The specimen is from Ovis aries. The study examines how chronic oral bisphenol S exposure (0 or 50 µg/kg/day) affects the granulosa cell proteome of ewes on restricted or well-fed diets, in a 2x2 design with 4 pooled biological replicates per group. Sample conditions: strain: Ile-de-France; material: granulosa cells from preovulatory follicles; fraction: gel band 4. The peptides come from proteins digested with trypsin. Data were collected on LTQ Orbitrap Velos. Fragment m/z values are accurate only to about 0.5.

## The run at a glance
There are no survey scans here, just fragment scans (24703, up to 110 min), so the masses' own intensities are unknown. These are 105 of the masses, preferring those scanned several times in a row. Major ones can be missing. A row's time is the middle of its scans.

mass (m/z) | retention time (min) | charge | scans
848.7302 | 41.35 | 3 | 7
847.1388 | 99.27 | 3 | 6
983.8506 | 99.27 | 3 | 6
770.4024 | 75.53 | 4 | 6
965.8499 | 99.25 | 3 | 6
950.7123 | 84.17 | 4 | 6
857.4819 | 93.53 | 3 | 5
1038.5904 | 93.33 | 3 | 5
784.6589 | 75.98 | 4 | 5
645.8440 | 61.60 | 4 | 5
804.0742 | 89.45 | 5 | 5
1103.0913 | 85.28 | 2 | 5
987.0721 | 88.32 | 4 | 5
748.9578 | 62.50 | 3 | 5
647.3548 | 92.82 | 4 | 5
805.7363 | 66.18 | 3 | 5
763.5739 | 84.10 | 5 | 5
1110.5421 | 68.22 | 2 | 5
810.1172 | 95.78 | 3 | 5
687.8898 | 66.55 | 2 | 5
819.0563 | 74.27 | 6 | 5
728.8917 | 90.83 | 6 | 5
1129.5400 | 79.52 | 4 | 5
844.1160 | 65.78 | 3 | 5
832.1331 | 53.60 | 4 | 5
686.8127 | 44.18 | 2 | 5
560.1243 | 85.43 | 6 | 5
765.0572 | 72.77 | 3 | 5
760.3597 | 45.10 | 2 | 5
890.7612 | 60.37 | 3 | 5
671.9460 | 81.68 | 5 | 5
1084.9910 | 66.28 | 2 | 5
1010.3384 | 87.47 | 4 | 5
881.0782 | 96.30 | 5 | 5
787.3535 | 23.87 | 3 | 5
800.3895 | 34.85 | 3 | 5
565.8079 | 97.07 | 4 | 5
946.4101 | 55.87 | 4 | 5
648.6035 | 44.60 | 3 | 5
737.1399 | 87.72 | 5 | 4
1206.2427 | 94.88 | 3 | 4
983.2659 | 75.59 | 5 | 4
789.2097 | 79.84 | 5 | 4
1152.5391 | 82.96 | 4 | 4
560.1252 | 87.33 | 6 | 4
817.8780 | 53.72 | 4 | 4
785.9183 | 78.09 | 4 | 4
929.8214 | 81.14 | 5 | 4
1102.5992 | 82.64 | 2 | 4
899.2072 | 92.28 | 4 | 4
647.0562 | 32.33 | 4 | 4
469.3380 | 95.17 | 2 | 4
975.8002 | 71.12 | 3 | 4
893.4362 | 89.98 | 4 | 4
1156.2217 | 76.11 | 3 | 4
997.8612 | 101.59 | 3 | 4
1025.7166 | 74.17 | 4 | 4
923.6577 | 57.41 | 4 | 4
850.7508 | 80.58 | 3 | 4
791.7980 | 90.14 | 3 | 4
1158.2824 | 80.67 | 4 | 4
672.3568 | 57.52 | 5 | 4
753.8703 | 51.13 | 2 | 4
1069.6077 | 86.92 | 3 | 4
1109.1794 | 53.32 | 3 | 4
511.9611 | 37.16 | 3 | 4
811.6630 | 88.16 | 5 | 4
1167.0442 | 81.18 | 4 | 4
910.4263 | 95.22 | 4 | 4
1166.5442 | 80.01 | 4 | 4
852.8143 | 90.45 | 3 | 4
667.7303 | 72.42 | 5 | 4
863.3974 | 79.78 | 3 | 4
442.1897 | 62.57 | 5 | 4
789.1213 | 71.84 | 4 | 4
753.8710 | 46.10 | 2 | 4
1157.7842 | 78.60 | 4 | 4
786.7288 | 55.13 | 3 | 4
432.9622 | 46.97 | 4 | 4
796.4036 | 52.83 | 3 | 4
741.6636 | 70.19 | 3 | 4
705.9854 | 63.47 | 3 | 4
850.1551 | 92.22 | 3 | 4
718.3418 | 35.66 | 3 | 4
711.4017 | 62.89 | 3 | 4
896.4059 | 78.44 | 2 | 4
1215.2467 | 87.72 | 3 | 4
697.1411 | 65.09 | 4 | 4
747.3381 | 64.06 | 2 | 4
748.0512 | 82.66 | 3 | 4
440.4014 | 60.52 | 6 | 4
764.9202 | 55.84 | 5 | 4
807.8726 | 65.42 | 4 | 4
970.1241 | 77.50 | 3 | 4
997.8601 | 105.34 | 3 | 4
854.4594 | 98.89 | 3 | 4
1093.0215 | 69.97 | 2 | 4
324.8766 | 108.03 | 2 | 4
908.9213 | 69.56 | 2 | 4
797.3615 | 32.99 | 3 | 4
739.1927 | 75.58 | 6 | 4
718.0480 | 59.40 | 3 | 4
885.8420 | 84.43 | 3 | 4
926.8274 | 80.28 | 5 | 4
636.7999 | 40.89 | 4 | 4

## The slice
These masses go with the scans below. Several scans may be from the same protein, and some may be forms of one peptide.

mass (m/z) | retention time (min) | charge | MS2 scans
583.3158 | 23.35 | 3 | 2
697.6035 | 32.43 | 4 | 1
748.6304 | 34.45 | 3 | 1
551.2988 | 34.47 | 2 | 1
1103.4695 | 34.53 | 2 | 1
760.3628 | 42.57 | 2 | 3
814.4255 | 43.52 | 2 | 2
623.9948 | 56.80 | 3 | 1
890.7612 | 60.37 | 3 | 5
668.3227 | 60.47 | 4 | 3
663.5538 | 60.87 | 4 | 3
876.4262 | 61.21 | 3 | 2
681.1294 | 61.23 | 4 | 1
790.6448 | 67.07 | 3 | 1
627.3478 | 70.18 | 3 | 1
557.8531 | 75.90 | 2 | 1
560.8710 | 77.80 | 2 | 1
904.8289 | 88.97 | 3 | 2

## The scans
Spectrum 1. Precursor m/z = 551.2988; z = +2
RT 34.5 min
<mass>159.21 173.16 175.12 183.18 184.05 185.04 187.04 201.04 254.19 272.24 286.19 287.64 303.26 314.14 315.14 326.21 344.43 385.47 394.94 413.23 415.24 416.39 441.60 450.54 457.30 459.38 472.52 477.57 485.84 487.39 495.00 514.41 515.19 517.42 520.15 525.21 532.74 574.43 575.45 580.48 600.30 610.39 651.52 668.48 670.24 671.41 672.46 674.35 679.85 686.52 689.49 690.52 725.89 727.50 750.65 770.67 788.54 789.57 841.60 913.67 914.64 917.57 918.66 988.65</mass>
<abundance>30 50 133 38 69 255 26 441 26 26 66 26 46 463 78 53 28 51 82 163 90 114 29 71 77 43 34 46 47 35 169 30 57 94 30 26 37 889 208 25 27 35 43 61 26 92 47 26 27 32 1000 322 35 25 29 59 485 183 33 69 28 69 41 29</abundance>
Top candidate: (ac)-AAEVDGTLKR, firm
Matched peaks:
y(1)	175.12
y(2)	303.26
y(3)	416.39
y(4)	517.42
y(5)	574.43
y(6)	689.49
y(7)	788.54
y(7)(2+)	394.94
y(8)	917.57
y(9)	988.65
y(9)(2+)	495.00
b(2)	185.04
b(3)	314.14
b(4)	413.23
y(6)-H2O	671.41
y(5) iso1	575.45
y(6) iso1	690.52
y(7) iso1	789.57
y(8) iso1	918.66

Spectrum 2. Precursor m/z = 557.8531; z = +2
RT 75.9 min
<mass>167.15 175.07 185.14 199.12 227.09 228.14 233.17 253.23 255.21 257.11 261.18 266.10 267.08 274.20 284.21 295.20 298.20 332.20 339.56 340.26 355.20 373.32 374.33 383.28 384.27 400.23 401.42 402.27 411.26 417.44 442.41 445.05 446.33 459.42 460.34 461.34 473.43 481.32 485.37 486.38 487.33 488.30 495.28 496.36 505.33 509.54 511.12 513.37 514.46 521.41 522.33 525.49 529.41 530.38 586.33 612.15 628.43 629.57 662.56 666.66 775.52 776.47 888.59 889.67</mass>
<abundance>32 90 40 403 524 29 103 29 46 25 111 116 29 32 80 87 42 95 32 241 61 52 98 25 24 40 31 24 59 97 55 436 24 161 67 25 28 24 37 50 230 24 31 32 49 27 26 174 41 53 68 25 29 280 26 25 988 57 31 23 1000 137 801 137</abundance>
Top candidate: LLLFAPSVVR, firm
Matched peaks:
y(1)	175.07
y(2)	274.20
y(3)	373.32
y(4)	460.34
y(6)	628.43
y(7)	775.52
y(8)	888.59
y(8)(2+)	445.05
b(2)	227.09
b(3)	340.26
b(4)	487.33
a(2)	199.12
a(4)	459.42
a(5)	530.38
y(4) iso1	461.34
b(4) iso1	488.30
y(6) iso1	629.57
y(7) iso1	776.47
y(8) iso1	889.67

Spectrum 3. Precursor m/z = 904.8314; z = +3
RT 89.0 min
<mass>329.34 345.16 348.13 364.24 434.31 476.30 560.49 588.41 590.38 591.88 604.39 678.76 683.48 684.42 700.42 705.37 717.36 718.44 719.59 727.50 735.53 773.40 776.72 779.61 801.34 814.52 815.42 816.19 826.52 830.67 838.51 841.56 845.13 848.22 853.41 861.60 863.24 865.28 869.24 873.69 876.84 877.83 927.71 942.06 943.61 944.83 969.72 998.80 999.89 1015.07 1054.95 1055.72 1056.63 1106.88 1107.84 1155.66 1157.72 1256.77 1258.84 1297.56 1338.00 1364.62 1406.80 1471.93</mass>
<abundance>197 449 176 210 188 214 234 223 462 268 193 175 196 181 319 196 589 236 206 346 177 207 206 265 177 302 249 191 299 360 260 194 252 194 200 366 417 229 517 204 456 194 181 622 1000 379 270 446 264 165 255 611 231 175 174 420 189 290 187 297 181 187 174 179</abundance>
Top candidate: FSQLQLLLPDSLTTWEIHGVSLSK, good
Matched peaks:
y(4)	434.31
y(6)	590.38
y(7)	727.50
y(7)(2+)	364.24
y(9)	969.72
y(11)	1256.77
y(17)(2+)	942.06
y(18)(2+)	998.80
b(4)	476.30
b(5)	604.39
b(6)	717.36
b(7)	830.67
b(8)	943.61
y(3)-H2O	329.34
b(3)-H2O	345.16
b(6)-NH3	700.42
y(14)(2+) or b(14)(2+)	779.61
y(10) or b(10)	1155.66
b(6) iso1	718.44

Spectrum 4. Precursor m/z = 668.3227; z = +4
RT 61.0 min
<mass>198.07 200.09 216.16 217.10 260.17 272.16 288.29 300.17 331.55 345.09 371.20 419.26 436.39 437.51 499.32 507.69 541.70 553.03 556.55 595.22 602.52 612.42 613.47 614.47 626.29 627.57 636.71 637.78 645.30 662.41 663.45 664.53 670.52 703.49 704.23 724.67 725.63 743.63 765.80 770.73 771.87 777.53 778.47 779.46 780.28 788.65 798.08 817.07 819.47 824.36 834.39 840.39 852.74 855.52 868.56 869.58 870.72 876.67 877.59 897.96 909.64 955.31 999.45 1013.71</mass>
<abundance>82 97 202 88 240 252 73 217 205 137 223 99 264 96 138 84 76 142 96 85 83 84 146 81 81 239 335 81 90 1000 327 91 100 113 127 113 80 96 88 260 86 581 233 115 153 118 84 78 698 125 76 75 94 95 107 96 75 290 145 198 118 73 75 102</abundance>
Top candidate: (cam)-GTFAQLSELHC(cam)DKLHVDPENFR, tentative; GTFAQLSELH(cam)C(cam)DKLHVDPENFR, speculative
Positional isomers that this scan does not fully resolve.
Matched peaks, assuming the first:
y(3)	436.39
y(5)	662.41
y(6)	777.53
y(7)	876.67
y(8)	1013.71
y(12)(2+)	765.80
y(13)(2+)	834.39
y(15)(2+)	955.31
y(20)(3+)	819.47
b(2)	216.16
b(15)(2+)	897.96
y(3) iso1	437.51
y(5) iso1	663.45
y(6) iso1	778.47
y(7) iso1	877.59

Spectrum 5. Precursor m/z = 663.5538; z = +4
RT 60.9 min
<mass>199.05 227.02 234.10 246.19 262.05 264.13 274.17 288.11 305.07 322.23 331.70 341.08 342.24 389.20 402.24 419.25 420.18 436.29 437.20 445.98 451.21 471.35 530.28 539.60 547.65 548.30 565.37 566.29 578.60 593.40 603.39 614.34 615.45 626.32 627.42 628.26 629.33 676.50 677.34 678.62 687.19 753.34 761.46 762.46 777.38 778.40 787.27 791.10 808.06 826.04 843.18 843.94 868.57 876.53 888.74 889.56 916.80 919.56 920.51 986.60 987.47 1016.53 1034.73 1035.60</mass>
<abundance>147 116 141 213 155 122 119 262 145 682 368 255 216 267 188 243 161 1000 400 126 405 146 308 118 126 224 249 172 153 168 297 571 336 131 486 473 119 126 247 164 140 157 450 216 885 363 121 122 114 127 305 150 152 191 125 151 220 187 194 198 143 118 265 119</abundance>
Top candidate: GTFAQLSELHC(cam)DKLHVDPENFR with a calcium ion in place of two protons (+37.947 Da); the site is not settled, tentative
Matched peaks:
y(2)	322.23
y(3)	436.29
y(4)	565.37
y(5)(2+)	331.70
y(6)	777.38
y(7)	876.53
b(15)(2+)	888.74
y(3)-NH3	419.25
y(4)-NH3	548.30
b(3)-H2O	288.11
b(17)-H2O(2+)	986.60
y(3) iso1	437.20
y(6) iso1	778.40

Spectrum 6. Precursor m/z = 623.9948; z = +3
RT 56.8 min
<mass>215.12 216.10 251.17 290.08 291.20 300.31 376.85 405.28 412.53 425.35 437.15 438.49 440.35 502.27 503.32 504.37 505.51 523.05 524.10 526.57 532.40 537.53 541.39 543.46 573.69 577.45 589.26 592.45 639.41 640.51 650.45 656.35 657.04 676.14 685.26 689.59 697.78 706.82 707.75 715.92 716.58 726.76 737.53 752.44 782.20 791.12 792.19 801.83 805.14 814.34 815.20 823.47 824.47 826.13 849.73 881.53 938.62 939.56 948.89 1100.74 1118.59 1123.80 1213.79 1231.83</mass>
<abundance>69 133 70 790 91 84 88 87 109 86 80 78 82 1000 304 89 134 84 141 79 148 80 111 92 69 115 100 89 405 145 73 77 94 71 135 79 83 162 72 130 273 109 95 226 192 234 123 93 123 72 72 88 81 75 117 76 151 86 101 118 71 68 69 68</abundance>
Top candidate: ELSKTFIIGELHPDDR, firm
Matched peaks:
y(2)	290.08
y(3)	405.28
y(4)	502.27
y(5)	639.41
y(6)	752.44
y(6)(2+)	376.85
y(7)	881.53
y(8)	938.62
y(9)(2+)	526.57
y(11)(2+)	656.35
y(12)(2+)	706.82
y(14)(2+)	814.34
b(10)	1118.59
b(11)	1231.83
b(12)(2+)	685.26
b(14)(2+)	791.12
b(4)-H2O	440.35
b(5)-H2O	541.39
b(11)-H2O	1213.79
b(12)-H2O(2+)	676.14
b(14)-H2O(2+)	782.20
a(2)	215.12
y(4) iso1	503.32
y(5) iso1	640.51
y(8) iso1	939.56

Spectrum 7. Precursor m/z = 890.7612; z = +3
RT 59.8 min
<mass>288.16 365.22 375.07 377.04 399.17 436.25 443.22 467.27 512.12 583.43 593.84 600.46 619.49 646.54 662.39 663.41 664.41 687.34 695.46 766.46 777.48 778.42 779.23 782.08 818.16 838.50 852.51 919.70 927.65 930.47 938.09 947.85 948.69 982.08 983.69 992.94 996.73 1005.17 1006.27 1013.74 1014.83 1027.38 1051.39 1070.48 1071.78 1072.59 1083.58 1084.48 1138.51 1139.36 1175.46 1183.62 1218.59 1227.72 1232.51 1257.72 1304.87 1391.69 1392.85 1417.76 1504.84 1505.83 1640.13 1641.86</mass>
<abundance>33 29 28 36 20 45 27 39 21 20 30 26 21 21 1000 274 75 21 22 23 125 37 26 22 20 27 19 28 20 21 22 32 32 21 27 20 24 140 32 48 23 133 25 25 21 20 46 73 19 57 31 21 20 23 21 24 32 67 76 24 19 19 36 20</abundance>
Top candidate: GTFAQLSELHC(cam)DKLH(cam)VDPENFR, tentative; GTFAQLSELHC(cam)DK(cam)LHVDPENFR, speculative
Positional isomers that this scan does not fully resolve.
Matched peaks, assuming the first:
y(3)	436.25
y(5)	662.39
y(6)	777.48
y(8)	1070.48
y(9)	1183.62
y(15)(2+)	983.69
y(16)(2+)	1027.38
y(17)(2+)	1083.58
b(4)	377.04
b(10)	1084.48
b(17)(2+)	1005.17
b(3)-H2O	288.16
b(7)-H2O	687.34
b(9)-NH3	930.47
y(5) iso1	663.41
y(6) iso1	778.42

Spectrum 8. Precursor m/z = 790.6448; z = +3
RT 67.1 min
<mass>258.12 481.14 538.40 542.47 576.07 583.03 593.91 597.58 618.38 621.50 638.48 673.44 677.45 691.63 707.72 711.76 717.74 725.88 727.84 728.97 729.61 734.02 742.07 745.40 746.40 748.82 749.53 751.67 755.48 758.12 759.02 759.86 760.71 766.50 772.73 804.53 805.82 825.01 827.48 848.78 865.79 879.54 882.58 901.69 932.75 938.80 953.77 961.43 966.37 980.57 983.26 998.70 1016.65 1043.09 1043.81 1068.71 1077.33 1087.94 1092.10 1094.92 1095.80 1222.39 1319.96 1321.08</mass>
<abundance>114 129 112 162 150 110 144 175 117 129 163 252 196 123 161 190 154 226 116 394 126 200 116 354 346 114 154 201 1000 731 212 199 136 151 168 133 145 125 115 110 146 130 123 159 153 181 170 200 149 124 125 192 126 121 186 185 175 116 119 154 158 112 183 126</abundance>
Top candidate: unassigned

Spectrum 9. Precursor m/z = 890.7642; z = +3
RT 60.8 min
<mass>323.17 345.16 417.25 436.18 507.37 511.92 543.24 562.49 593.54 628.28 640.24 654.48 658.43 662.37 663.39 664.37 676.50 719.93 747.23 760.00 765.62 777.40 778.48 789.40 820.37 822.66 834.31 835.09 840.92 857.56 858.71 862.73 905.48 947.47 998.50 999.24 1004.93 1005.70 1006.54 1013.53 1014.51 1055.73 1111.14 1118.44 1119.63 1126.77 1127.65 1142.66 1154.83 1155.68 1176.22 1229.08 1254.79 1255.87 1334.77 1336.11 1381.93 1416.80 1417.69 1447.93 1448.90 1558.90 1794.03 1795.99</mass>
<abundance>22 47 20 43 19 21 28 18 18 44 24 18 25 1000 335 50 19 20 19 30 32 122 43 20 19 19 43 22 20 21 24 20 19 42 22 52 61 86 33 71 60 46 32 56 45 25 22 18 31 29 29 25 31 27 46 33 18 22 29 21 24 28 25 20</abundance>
Top candidate: (cam)-GTFAQLSELHC(cam)DKLHVDPENFR, fair
Matched peaks:
y(3)	436.18
y(5)	662.37
y(6)	777.40
y(8)	1013.53
y(10)	1254.79
y(12)(2+)	765.62
y(16)(2+)	998.50
y(19)(2+)	1154.83
b(12)	1416.80
b(16)(2+)	947.47
b(17)(2+)	1004.93
b(3)-H2O	345.16
b(6)-NH3	658.43
y(5) iso1	663.39
y(6) iso1	778.48
y(10) iso1	1255.87

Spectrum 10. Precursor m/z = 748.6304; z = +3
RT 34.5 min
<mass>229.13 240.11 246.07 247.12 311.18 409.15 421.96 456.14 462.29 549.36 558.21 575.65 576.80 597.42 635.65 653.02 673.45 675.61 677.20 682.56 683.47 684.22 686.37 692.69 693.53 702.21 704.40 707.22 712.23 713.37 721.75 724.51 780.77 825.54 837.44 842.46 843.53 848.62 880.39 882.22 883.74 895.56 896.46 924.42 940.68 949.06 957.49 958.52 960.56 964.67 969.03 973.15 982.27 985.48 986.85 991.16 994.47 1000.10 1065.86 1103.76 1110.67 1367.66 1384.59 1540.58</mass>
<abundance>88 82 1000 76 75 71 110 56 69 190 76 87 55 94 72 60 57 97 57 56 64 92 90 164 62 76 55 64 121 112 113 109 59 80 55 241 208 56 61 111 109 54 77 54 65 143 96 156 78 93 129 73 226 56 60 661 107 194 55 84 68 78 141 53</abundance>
Top candidate: EQAGGDATENFEDVGHSTDAR and a calcium ion in place of two protons (+37.947 Da), position not fixed by the fragments, good
Matched peaks:
y(2)	246.07
y(4)	462.29
y(5)	549.36
y(6)	686.37
y(8)	842.46
y(8)(2+)	421.96
y(9)	957.49
y(18)(2+)	958.52
b(6)	558.21
b(16)(2+)	848.62
b(19)(2+)	1000.10
y(2)-NH3	229.13
y(8)-NH3	825.54
y(12)-H2O	1367.66
y(12)-H2O(2+)	684.22
b(2)-H2O	240.11
b(3)-H2O	311.18
b(8)-H2O	712.23
b(13)-H2O	1384.59
b(15)-H2O	1540.58
b(19)-H2O(2+)	991.16

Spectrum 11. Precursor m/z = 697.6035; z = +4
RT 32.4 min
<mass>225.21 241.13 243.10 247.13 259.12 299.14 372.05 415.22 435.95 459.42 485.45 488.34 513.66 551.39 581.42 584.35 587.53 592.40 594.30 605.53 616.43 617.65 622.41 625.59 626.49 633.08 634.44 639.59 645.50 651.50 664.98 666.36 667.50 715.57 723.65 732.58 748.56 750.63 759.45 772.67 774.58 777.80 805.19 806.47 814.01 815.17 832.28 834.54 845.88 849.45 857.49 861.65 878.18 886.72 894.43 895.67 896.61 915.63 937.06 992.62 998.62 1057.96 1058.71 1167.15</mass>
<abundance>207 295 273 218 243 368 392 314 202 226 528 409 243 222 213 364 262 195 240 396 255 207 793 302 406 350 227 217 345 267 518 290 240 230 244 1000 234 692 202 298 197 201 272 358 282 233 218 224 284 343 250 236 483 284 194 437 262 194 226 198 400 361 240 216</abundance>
Top candidate: (ac)-AEESSKPVKYYTLEEIQKHNHSK, firm
Matched peaks:
y(4)	485.45
y(5)	622.41
y(6)	750.63
y(10)(2+)	625.59
y(12)(2+)	732.58
y(13)(2+)	814.01
y(14)(2+)	895.67
y(17)(2+)	1057.96
y(21)(3+)	849.45
b(2)	243.10
b(3)	372.05
b(4)	459.42
b(8)(2+)	435.95
b(9)	998.62
b(10)(2+)	581.42
b(14)(2+)	834.54
y(12)-H2O(2+)	723.65
b(2)-H2O	225.21
y(20)(3+) or b(20)(3+)	806.47

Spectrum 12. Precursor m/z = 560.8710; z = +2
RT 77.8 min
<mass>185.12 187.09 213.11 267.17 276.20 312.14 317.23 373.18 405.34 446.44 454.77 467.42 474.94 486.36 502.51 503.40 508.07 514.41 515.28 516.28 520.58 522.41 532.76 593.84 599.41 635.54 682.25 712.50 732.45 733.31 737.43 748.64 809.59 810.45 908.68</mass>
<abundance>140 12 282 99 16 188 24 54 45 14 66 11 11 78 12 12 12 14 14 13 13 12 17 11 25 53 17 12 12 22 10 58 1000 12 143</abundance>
Top candidate: VLVPLLLPEK, firm
Matched peaks:
y(3)	373.18
y(4)	486.36
y(5)	599.41
y(7)	809.59
y(7)(2+)	405.34
y(8)	908.68
y(8)(2+)	454.77
b(2)	213.11
b(3)	312.14
b(6)	635.54
b(7)	748.64
a(2)	185.12
y(7) iso1	810.45

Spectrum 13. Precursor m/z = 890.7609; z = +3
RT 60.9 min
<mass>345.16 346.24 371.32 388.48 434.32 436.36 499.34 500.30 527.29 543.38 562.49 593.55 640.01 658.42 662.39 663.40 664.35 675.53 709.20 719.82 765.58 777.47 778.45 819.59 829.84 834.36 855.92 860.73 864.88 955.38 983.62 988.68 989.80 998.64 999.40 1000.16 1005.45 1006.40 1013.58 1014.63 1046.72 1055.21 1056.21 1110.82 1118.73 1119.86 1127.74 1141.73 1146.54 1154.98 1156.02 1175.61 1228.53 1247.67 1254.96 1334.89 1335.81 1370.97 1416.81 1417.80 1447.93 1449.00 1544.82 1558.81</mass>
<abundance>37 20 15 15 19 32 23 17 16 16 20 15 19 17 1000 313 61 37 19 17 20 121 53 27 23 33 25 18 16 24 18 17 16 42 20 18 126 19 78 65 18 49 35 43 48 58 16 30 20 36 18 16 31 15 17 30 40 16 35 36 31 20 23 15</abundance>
Top candidate: (cam)-GTFAQLSELHC(cam)DKLHVDPENFR, fair
Matched peaks:
y(3)	436.36
y(5)	662.39
y(6)	777.47
y(8)	1013.58
y(12)(2+)	765.58
y(16)(2+)	998.64
y(17)(2+)	1055.21
y(19)(2+)	1154.98
b(4)	434.32
b(5)	562.49
b(6)	675.53
b(10)	1141.73
b(12)	1416.81
b(13)	1544.82
b(17)(2+)	1005.45
y(5) iso1	663.40
y(6) iso1	778.45
b(12) iso1	1417.80

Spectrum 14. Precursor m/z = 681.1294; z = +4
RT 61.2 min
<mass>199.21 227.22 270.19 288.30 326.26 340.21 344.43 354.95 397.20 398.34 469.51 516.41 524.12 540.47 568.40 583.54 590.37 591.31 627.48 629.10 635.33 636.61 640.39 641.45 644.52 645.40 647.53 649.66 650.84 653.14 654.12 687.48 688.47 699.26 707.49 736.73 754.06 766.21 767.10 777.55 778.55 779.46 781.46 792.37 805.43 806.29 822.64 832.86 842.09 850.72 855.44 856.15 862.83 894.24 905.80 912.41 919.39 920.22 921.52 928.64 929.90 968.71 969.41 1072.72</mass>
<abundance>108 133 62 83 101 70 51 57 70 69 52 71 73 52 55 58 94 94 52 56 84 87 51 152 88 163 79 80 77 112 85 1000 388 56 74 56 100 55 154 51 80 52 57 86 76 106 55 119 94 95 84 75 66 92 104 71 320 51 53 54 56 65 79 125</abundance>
Top candidate: LVLAGGPLGIM(ox)QAVLDHTIPYLHVR + a sodium ion in place of a proton (+21.982 Da) (site open), speculative
Matched peaks:
y(5)	687.48
y(9)(2+)	568.40
b(3)	326.26
b(4)	397.20
b(4)(2+)	199.21
b(7)-H2O	590.37
b(9) or y(13)(2+)	778.55
y(5) iso1	688.47

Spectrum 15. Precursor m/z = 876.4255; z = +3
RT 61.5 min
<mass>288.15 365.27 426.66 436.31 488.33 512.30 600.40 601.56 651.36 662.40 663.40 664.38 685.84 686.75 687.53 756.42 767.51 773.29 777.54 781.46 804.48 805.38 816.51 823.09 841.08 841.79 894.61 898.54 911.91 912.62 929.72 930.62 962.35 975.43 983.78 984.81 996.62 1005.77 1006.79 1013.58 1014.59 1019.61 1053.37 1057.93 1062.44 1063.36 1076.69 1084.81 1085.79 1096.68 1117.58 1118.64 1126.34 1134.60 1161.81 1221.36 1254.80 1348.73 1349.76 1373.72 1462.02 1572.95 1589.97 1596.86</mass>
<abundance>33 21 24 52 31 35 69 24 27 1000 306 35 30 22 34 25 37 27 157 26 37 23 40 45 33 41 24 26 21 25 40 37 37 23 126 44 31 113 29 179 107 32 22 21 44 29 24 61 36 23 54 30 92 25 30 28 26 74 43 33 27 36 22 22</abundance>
Top candidate: GTFAQLSELHC(pam)DKLHVDPENFR, fair
Matched peaks:
y(3)	436.31
y(5)	662.40
y(6)	777.54
y(8)	1013.58
y(10)	1254.80
y(13)(2+)	841.08
y(16)(2+)	1005.77
y(18)(2+)	1126.34
y(19)(2+)	1161.81
b(10)	1084.81
b(12)	1373.72
b(17)(2+)	983.78
b(19)(2+)	1096.68
b(3)-H2O	288.15
b(5)-NH3	488.33
b(6)-H2O	600.40
b(8)-H2O	816.51
b(14)-H2O	1596.86
b(6)-H2O iso1	601.56
y(5) iso1	663.40
y(8) iso1	1014.59
b(10) iso1	1085.79

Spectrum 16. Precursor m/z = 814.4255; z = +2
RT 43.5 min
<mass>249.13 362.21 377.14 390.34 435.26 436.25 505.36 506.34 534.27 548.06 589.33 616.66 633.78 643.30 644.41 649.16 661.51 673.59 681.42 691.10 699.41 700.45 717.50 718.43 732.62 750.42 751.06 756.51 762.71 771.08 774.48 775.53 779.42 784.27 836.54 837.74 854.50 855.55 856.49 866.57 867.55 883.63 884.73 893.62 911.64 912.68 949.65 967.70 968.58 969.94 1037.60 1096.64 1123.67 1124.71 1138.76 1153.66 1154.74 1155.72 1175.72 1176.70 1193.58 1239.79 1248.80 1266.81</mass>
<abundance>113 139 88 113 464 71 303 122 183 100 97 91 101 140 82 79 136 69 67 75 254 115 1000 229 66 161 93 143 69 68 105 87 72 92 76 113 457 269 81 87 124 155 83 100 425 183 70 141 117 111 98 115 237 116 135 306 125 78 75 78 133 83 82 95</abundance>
Top candidate: TFIIGELHPDDRSK, firm
Matched peaks:
y(3)	390.34
y(4)	505.36
y(6)	717.50
y(7)	854.50
y(8)	967.70
y(9)	1096.64
y(10)	1153.66
y(11)	1266.81
b(2)	249.13
b(3)	362.21
b(6)	661.51
b(7)	774.48
b(8)	911.64
b(10)	1123.67
y(6)-H2O	699.41
y(7)-H2O	836.54
y(8)-H2O	949.65
y(11)-H2O	1248.80
y(12)-H2O(2+)	681.42
b(6)-H2O	643.30
b(7)-H2O	756.51
b(8)-H2O	893.62
y(4) iso1	506.34
y(6)-H2O iso1	700.45
y(6) iso1	718.43
y(7) iso1	855.55
b(8) iso1	912.68
b(10) iso1	1124.71
y(10) iso1	1154.74

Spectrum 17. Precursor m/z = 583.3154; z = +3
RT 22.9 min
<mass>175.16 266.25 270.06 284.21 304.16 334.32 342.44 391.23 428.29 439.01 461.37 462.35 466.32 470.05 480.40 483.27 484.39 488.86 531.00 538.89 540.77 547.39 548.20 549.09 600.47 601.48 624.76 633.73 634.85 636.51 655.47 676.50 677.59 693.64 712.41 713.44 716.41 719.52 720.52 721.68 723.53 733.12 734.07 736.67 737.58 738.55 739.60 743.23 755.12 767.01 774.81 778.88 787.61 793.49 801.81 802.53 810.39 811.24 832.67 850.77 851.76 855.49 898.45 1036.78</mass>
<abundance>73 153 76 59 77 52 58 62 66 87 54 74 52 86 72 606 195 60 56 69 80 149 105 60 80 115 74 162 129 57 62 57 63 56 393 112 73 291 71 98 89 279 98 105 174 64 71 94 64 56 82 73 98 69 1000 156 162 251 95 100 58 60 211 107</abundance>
Top candidate: RNPDTQWITRPVHK, firm
Matched peaks:
y(2)	284.21
y(4)	480.40
y(5)	636.51
y(6)	737.58
y(7)	850.77
y(8)	1036.78
y(10)(2+)	633.73
y(12)(2+)	739.60
b(4)	483.27
b(6)	712.41
b(7)	898.45
b(12)(2+)	733.12
b(13)(2+)	801.81
y(2)-H2O	266.25
y(4)-H2O	462.35
y(6)-H2O	719.52
y(13)-H2O(2+)	787.61
b(4)-NH3	466.32
b(4) iso1	484.39
b(6) iso1	713.44
y(6) iso1	738.55
y(7) iso1	851.76

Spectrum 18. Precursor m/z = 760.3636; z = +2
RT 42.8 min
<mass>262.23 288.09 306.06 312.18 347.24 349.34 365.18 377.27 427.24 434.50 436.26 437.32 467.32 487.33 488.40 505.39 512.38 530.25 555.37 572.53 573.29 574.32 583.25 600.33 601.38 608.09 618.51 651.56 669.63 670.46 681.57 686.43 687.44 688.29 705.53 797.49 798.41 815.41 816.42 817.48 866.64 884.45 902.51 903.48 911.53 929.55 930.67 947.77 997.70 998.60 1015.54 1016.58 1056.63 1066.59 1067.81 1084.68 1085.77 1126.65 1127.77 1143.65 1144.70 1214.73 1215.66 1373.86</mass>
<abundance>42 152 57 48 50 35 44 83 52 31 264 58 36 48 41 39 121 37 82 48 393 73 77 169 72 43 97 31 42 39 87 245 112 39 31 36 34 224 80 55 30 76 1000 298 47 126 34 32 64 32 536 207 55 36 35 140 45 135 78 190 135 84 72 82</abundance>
Top candidate: GTFAQLSELHC(pam)DK, good
Matched peaks:
y(2)	262.23
y(3)	436.26
y(4)	573.29
y(5)	686.43
y(6)	815.41
y(7)	902.51
y(8)	1015.54
y(9)	1143.65
y(9)(2+)	572.53
y(10)	1214.73
y(10)(2+)	608.09
y(11)(2+)	681.57
b(4)	377.27
b(5)	505.39
b(6)	618.51
b(7)	705.53
b(10)	1084.68
b(12)	1373.86
y(4)-H2O	555.37
y(6)-H2O	797.49
y(7)-H2O	884.45
y(8)-H2O	997.70
y(9)-NH3	1126.65
b(3)-H2O	288.09
b(5)-H2O	487.33
b(6)-H2O	600.33
b(9)-H2O	929.55
b(10)-H2O	1066.59
a(4)	349.34
a(10)	1056.63
y(3) iso1	437.32
y(4) iso1	574.32
y(6) iso1	816.42
y(7) iso1	903.48
y(8) iso1	1016.58
b(10) iso1	1085.77
y(9)-NH3 iso1	1127.77
y(9) iso1	1144.70
y(10) iso1	1215.66

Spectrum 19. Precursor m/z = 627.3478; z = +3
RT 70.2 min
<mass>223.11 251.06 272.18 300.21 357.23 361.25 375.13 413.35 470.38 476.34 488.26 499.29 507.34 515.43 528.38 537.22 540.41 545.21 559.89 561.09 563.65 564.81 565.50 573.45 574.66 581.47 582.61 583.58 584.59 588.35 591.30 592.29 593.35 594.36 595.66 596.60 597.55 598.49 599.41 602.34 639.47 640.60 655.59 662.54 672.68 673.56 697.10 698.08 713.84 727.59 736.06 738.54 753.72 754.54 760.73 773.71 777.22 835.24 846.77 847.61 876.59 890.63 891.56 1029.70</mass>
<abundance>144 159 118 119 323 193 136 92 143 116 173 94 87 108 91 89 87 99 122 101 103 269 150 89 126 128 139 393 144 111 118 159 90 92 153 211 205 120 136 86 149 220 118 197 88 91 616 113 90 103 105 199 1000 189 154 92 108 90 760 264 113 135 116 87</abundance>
Top candidate: STWLILHYKVYDLTK, firm
Matched peaks:
y(3)	361.25
y(4)	476.34
y(5)	639.47
y(6)	738.54
y(8)	1029.70
y(8)(2+)	515.43
y(10)(2+)	640.60
y(11)(2+)	697.10
y(12)(2+)	753.72
y(13)(2+)	846.77
b(3)	375.13
b(4)	488.26
b(12)(2+)	760.73
b(3)-H2O	357.23
b(4)-H2O	470.38
y(9)(2+) or b(5)-H2O	583.58

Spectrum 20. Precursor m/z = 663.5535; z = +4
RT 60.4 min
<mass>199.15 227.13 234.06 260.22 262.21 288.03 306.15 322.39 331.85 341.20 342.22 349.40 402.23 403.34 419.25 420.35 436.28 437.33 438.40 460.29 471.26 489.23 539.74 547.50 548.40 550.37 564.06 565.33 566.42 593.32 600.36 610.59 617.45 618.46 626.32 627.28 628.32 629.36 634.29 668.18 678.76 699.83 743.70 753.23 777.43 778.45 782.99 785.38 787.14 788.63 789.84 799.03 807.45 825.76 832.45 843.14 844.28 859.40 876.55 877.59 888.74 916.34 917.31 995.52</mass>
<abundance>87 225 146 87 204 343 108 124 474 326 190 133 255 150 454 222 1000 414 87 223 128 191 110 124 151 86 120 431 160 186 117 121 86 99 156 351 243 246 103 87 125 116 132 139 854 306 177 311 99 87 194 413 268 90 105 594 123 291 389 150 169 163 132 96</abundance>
Top candidate: GTFAQLSELHC(cam)DKLHVDPENFR with a calcium ion in place of two protons (+37.947 Da) (unlocalised), tentative
Matched peaks:
y(2)	322.39
y(3)	436.28
y(4)	565.33
y(5)(2+)	331.85
y(6)	777.43
y(7)	876.55
y(9)(2+)	564.06
y(19)(3+)	782.99
b(3)	306.15
b(6)	618.46
b(15)(2+)	888.74
b(6)-H2O	600.36
b(17)(2+) or y(8)-H2O	995.52
y(4) iso1	566.42
y(6) iso1	778.45
y(7) iso1	877.59

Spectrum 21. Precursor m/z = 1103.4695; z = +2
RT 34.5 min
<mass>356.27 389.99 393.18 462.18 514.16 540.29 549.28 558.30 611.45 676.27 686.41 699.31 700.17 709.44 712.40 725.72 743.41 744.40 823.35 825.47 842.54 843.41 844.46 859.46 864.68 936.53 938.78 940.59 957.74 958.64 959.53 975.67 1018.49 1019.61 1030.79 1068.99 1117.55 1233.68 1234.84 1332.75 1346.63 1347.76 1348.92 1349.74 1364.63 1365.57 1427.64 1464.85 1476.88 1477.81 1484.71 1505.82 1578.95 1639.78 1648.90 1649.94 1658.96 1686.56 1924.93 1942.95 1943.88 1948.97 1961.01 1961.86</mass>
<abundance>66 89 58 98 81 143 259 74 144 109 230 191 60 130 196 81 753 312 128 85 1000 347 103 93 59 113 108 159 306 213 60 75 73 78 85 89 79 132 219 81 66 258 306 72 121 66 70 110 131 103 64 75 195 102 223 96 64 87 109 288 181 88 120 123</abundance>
Against scan 10, the neutral mass is about 37.94 Da lighter. The peaks in common include scan 10's b(6), y(4), y(5), y(6), y(8) and y(9).
Top candidate: EQAGGDATENFEDVGHSTDAR, firm
Matched peaks:
y(4)	462.18
y(5)	549.28
y(6)	686.41
y(7)	743.41
y(8)	842.54
y(9)	957.74
y(11)	1233.68
y(12)	1347.76
y(13)	1476.88
y(15)	1648.90
y(19)	1948.97
b(6)	558.30
b(9)	859.46
b(13)	1364.63
b(19)	1961.01
y(9)-NH3	940.59
b(6)-H2O	540.29
b(7)-H2O	611.45
b(8)-H2O	712.40
b(13)-H2O	1346.63
b(16)-H2O	1639.78
b(19)-H2O	1942.95
y(7) iso1	744.40
y(8) iso1	843.41
y(9) iso1	958.64
b(13) iso1	1365.57
y(13) iso1	1477.81
y(15) iso1	1649.94
b(19) iso1	1961.86

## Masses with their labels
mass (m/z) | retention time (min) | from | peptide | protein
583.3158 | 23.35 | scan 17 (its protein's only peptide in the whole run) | RNPDTQWITRPVHK | Ribosomal protein L15 (A0A836D1K7) (rests on one peptide)
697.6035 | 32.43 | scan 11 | (ac)-AEESSKPVKYYTLEEIQKHNHSK | CYB5A
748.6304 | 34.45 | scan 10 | EQAGGDATENFEDVGHSTDAR and a calcium ion in place of two protons (+37.947 Da), position not fixed by the fragments | CYB5A
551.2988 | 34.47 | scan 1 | (ac)-AAEVDGTLKR | a variant or close relative of Mannose-P-dolichol utilization defect 1 protein (A0A6P3EH52)
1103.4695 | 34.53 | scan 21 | EQAGGDATENFEDVGHSTDAR | CYB5A
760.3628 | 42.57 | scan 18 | GTFAQLSELHC(pam)DK | HBB (or a close relative)
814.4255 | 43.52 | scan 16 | TFIIGELHPDDRSK | CYB5A
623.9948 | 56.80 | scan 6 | ELSKTFIIGELHPDDR | CYB5A
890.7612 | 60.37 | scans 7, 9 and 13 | (cam)-GTFAQLSELHC(cam)DKLHVDPENFR (uncertain) | HBB (or a close relative), if the peptide is right
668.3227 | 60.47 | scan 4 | (cam)-GTFAQLSELHC(cam)DKLHVDPENFR (uncertain) | HBB (or a close relative), if the peptide is right
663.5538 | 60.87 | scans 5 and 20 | GTFAQLSELHC(cam)DKLHVDPENFR + a calcium ion in place of two protons (+37.947 Da) (site open) (only a guess) | HBB (or a close relative), if the peptide is right
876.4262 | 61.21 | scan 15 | GTFAQLSELHC(pam)DKLHVDPENFR (uncertain) | HBB (or a close relative), if the peptide is right
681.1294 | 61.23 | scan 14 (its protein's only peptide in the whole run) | LVLAGGPLGIM(ox)QAVLDHTIPYLHVR and a sodium ion in place of a proton (+21.982 Da), position not fixed by the fragments (only a guess) | Isovaleryl-CoA dehydrogenase, mitochondrial (A0A836A2M3), if the peptide is right (rests on one peptide)
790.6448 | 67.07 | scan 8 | unlabelled | -
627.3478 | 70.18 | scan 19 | STWLILHYKVYDLTK | CYB5A
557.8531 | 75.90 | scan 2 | LLLFAPSVVR | C4a anaphylatoxin (A0A836CVH6)
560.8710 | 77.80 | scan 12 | VLVPLLLPEK | Mannose-P-dolichol utilization defect 1 protein (A0A6P3EH52)
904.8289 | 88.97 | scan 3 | FSQLQLLLPDSLTTWEIHGVSLSK | C4a anaphylatoxin (A0A836CVH6)

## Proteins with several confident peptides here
- Scans 1 and 12: 2 peptides of Mannose-P-dolichol utilization defect 1 protein (JEQ12_003083, A0A6P3EH52) or of its close relatives.
- Scans 2 and 3: 2 peptides of C4a anaphylatoxin (JEQ12_010475, A0A836CVH6). These scans cover residues 23-32 and 791-814 of its 1742 residues.
- Scans 6, 10, 11, 16, 19 and 21: 5 peptides of Cytochrome b5 type A (microsomal) (CYB5A, A0AC11BX33). These scans cover residues 2-39 and 53-91 of its 189 residues.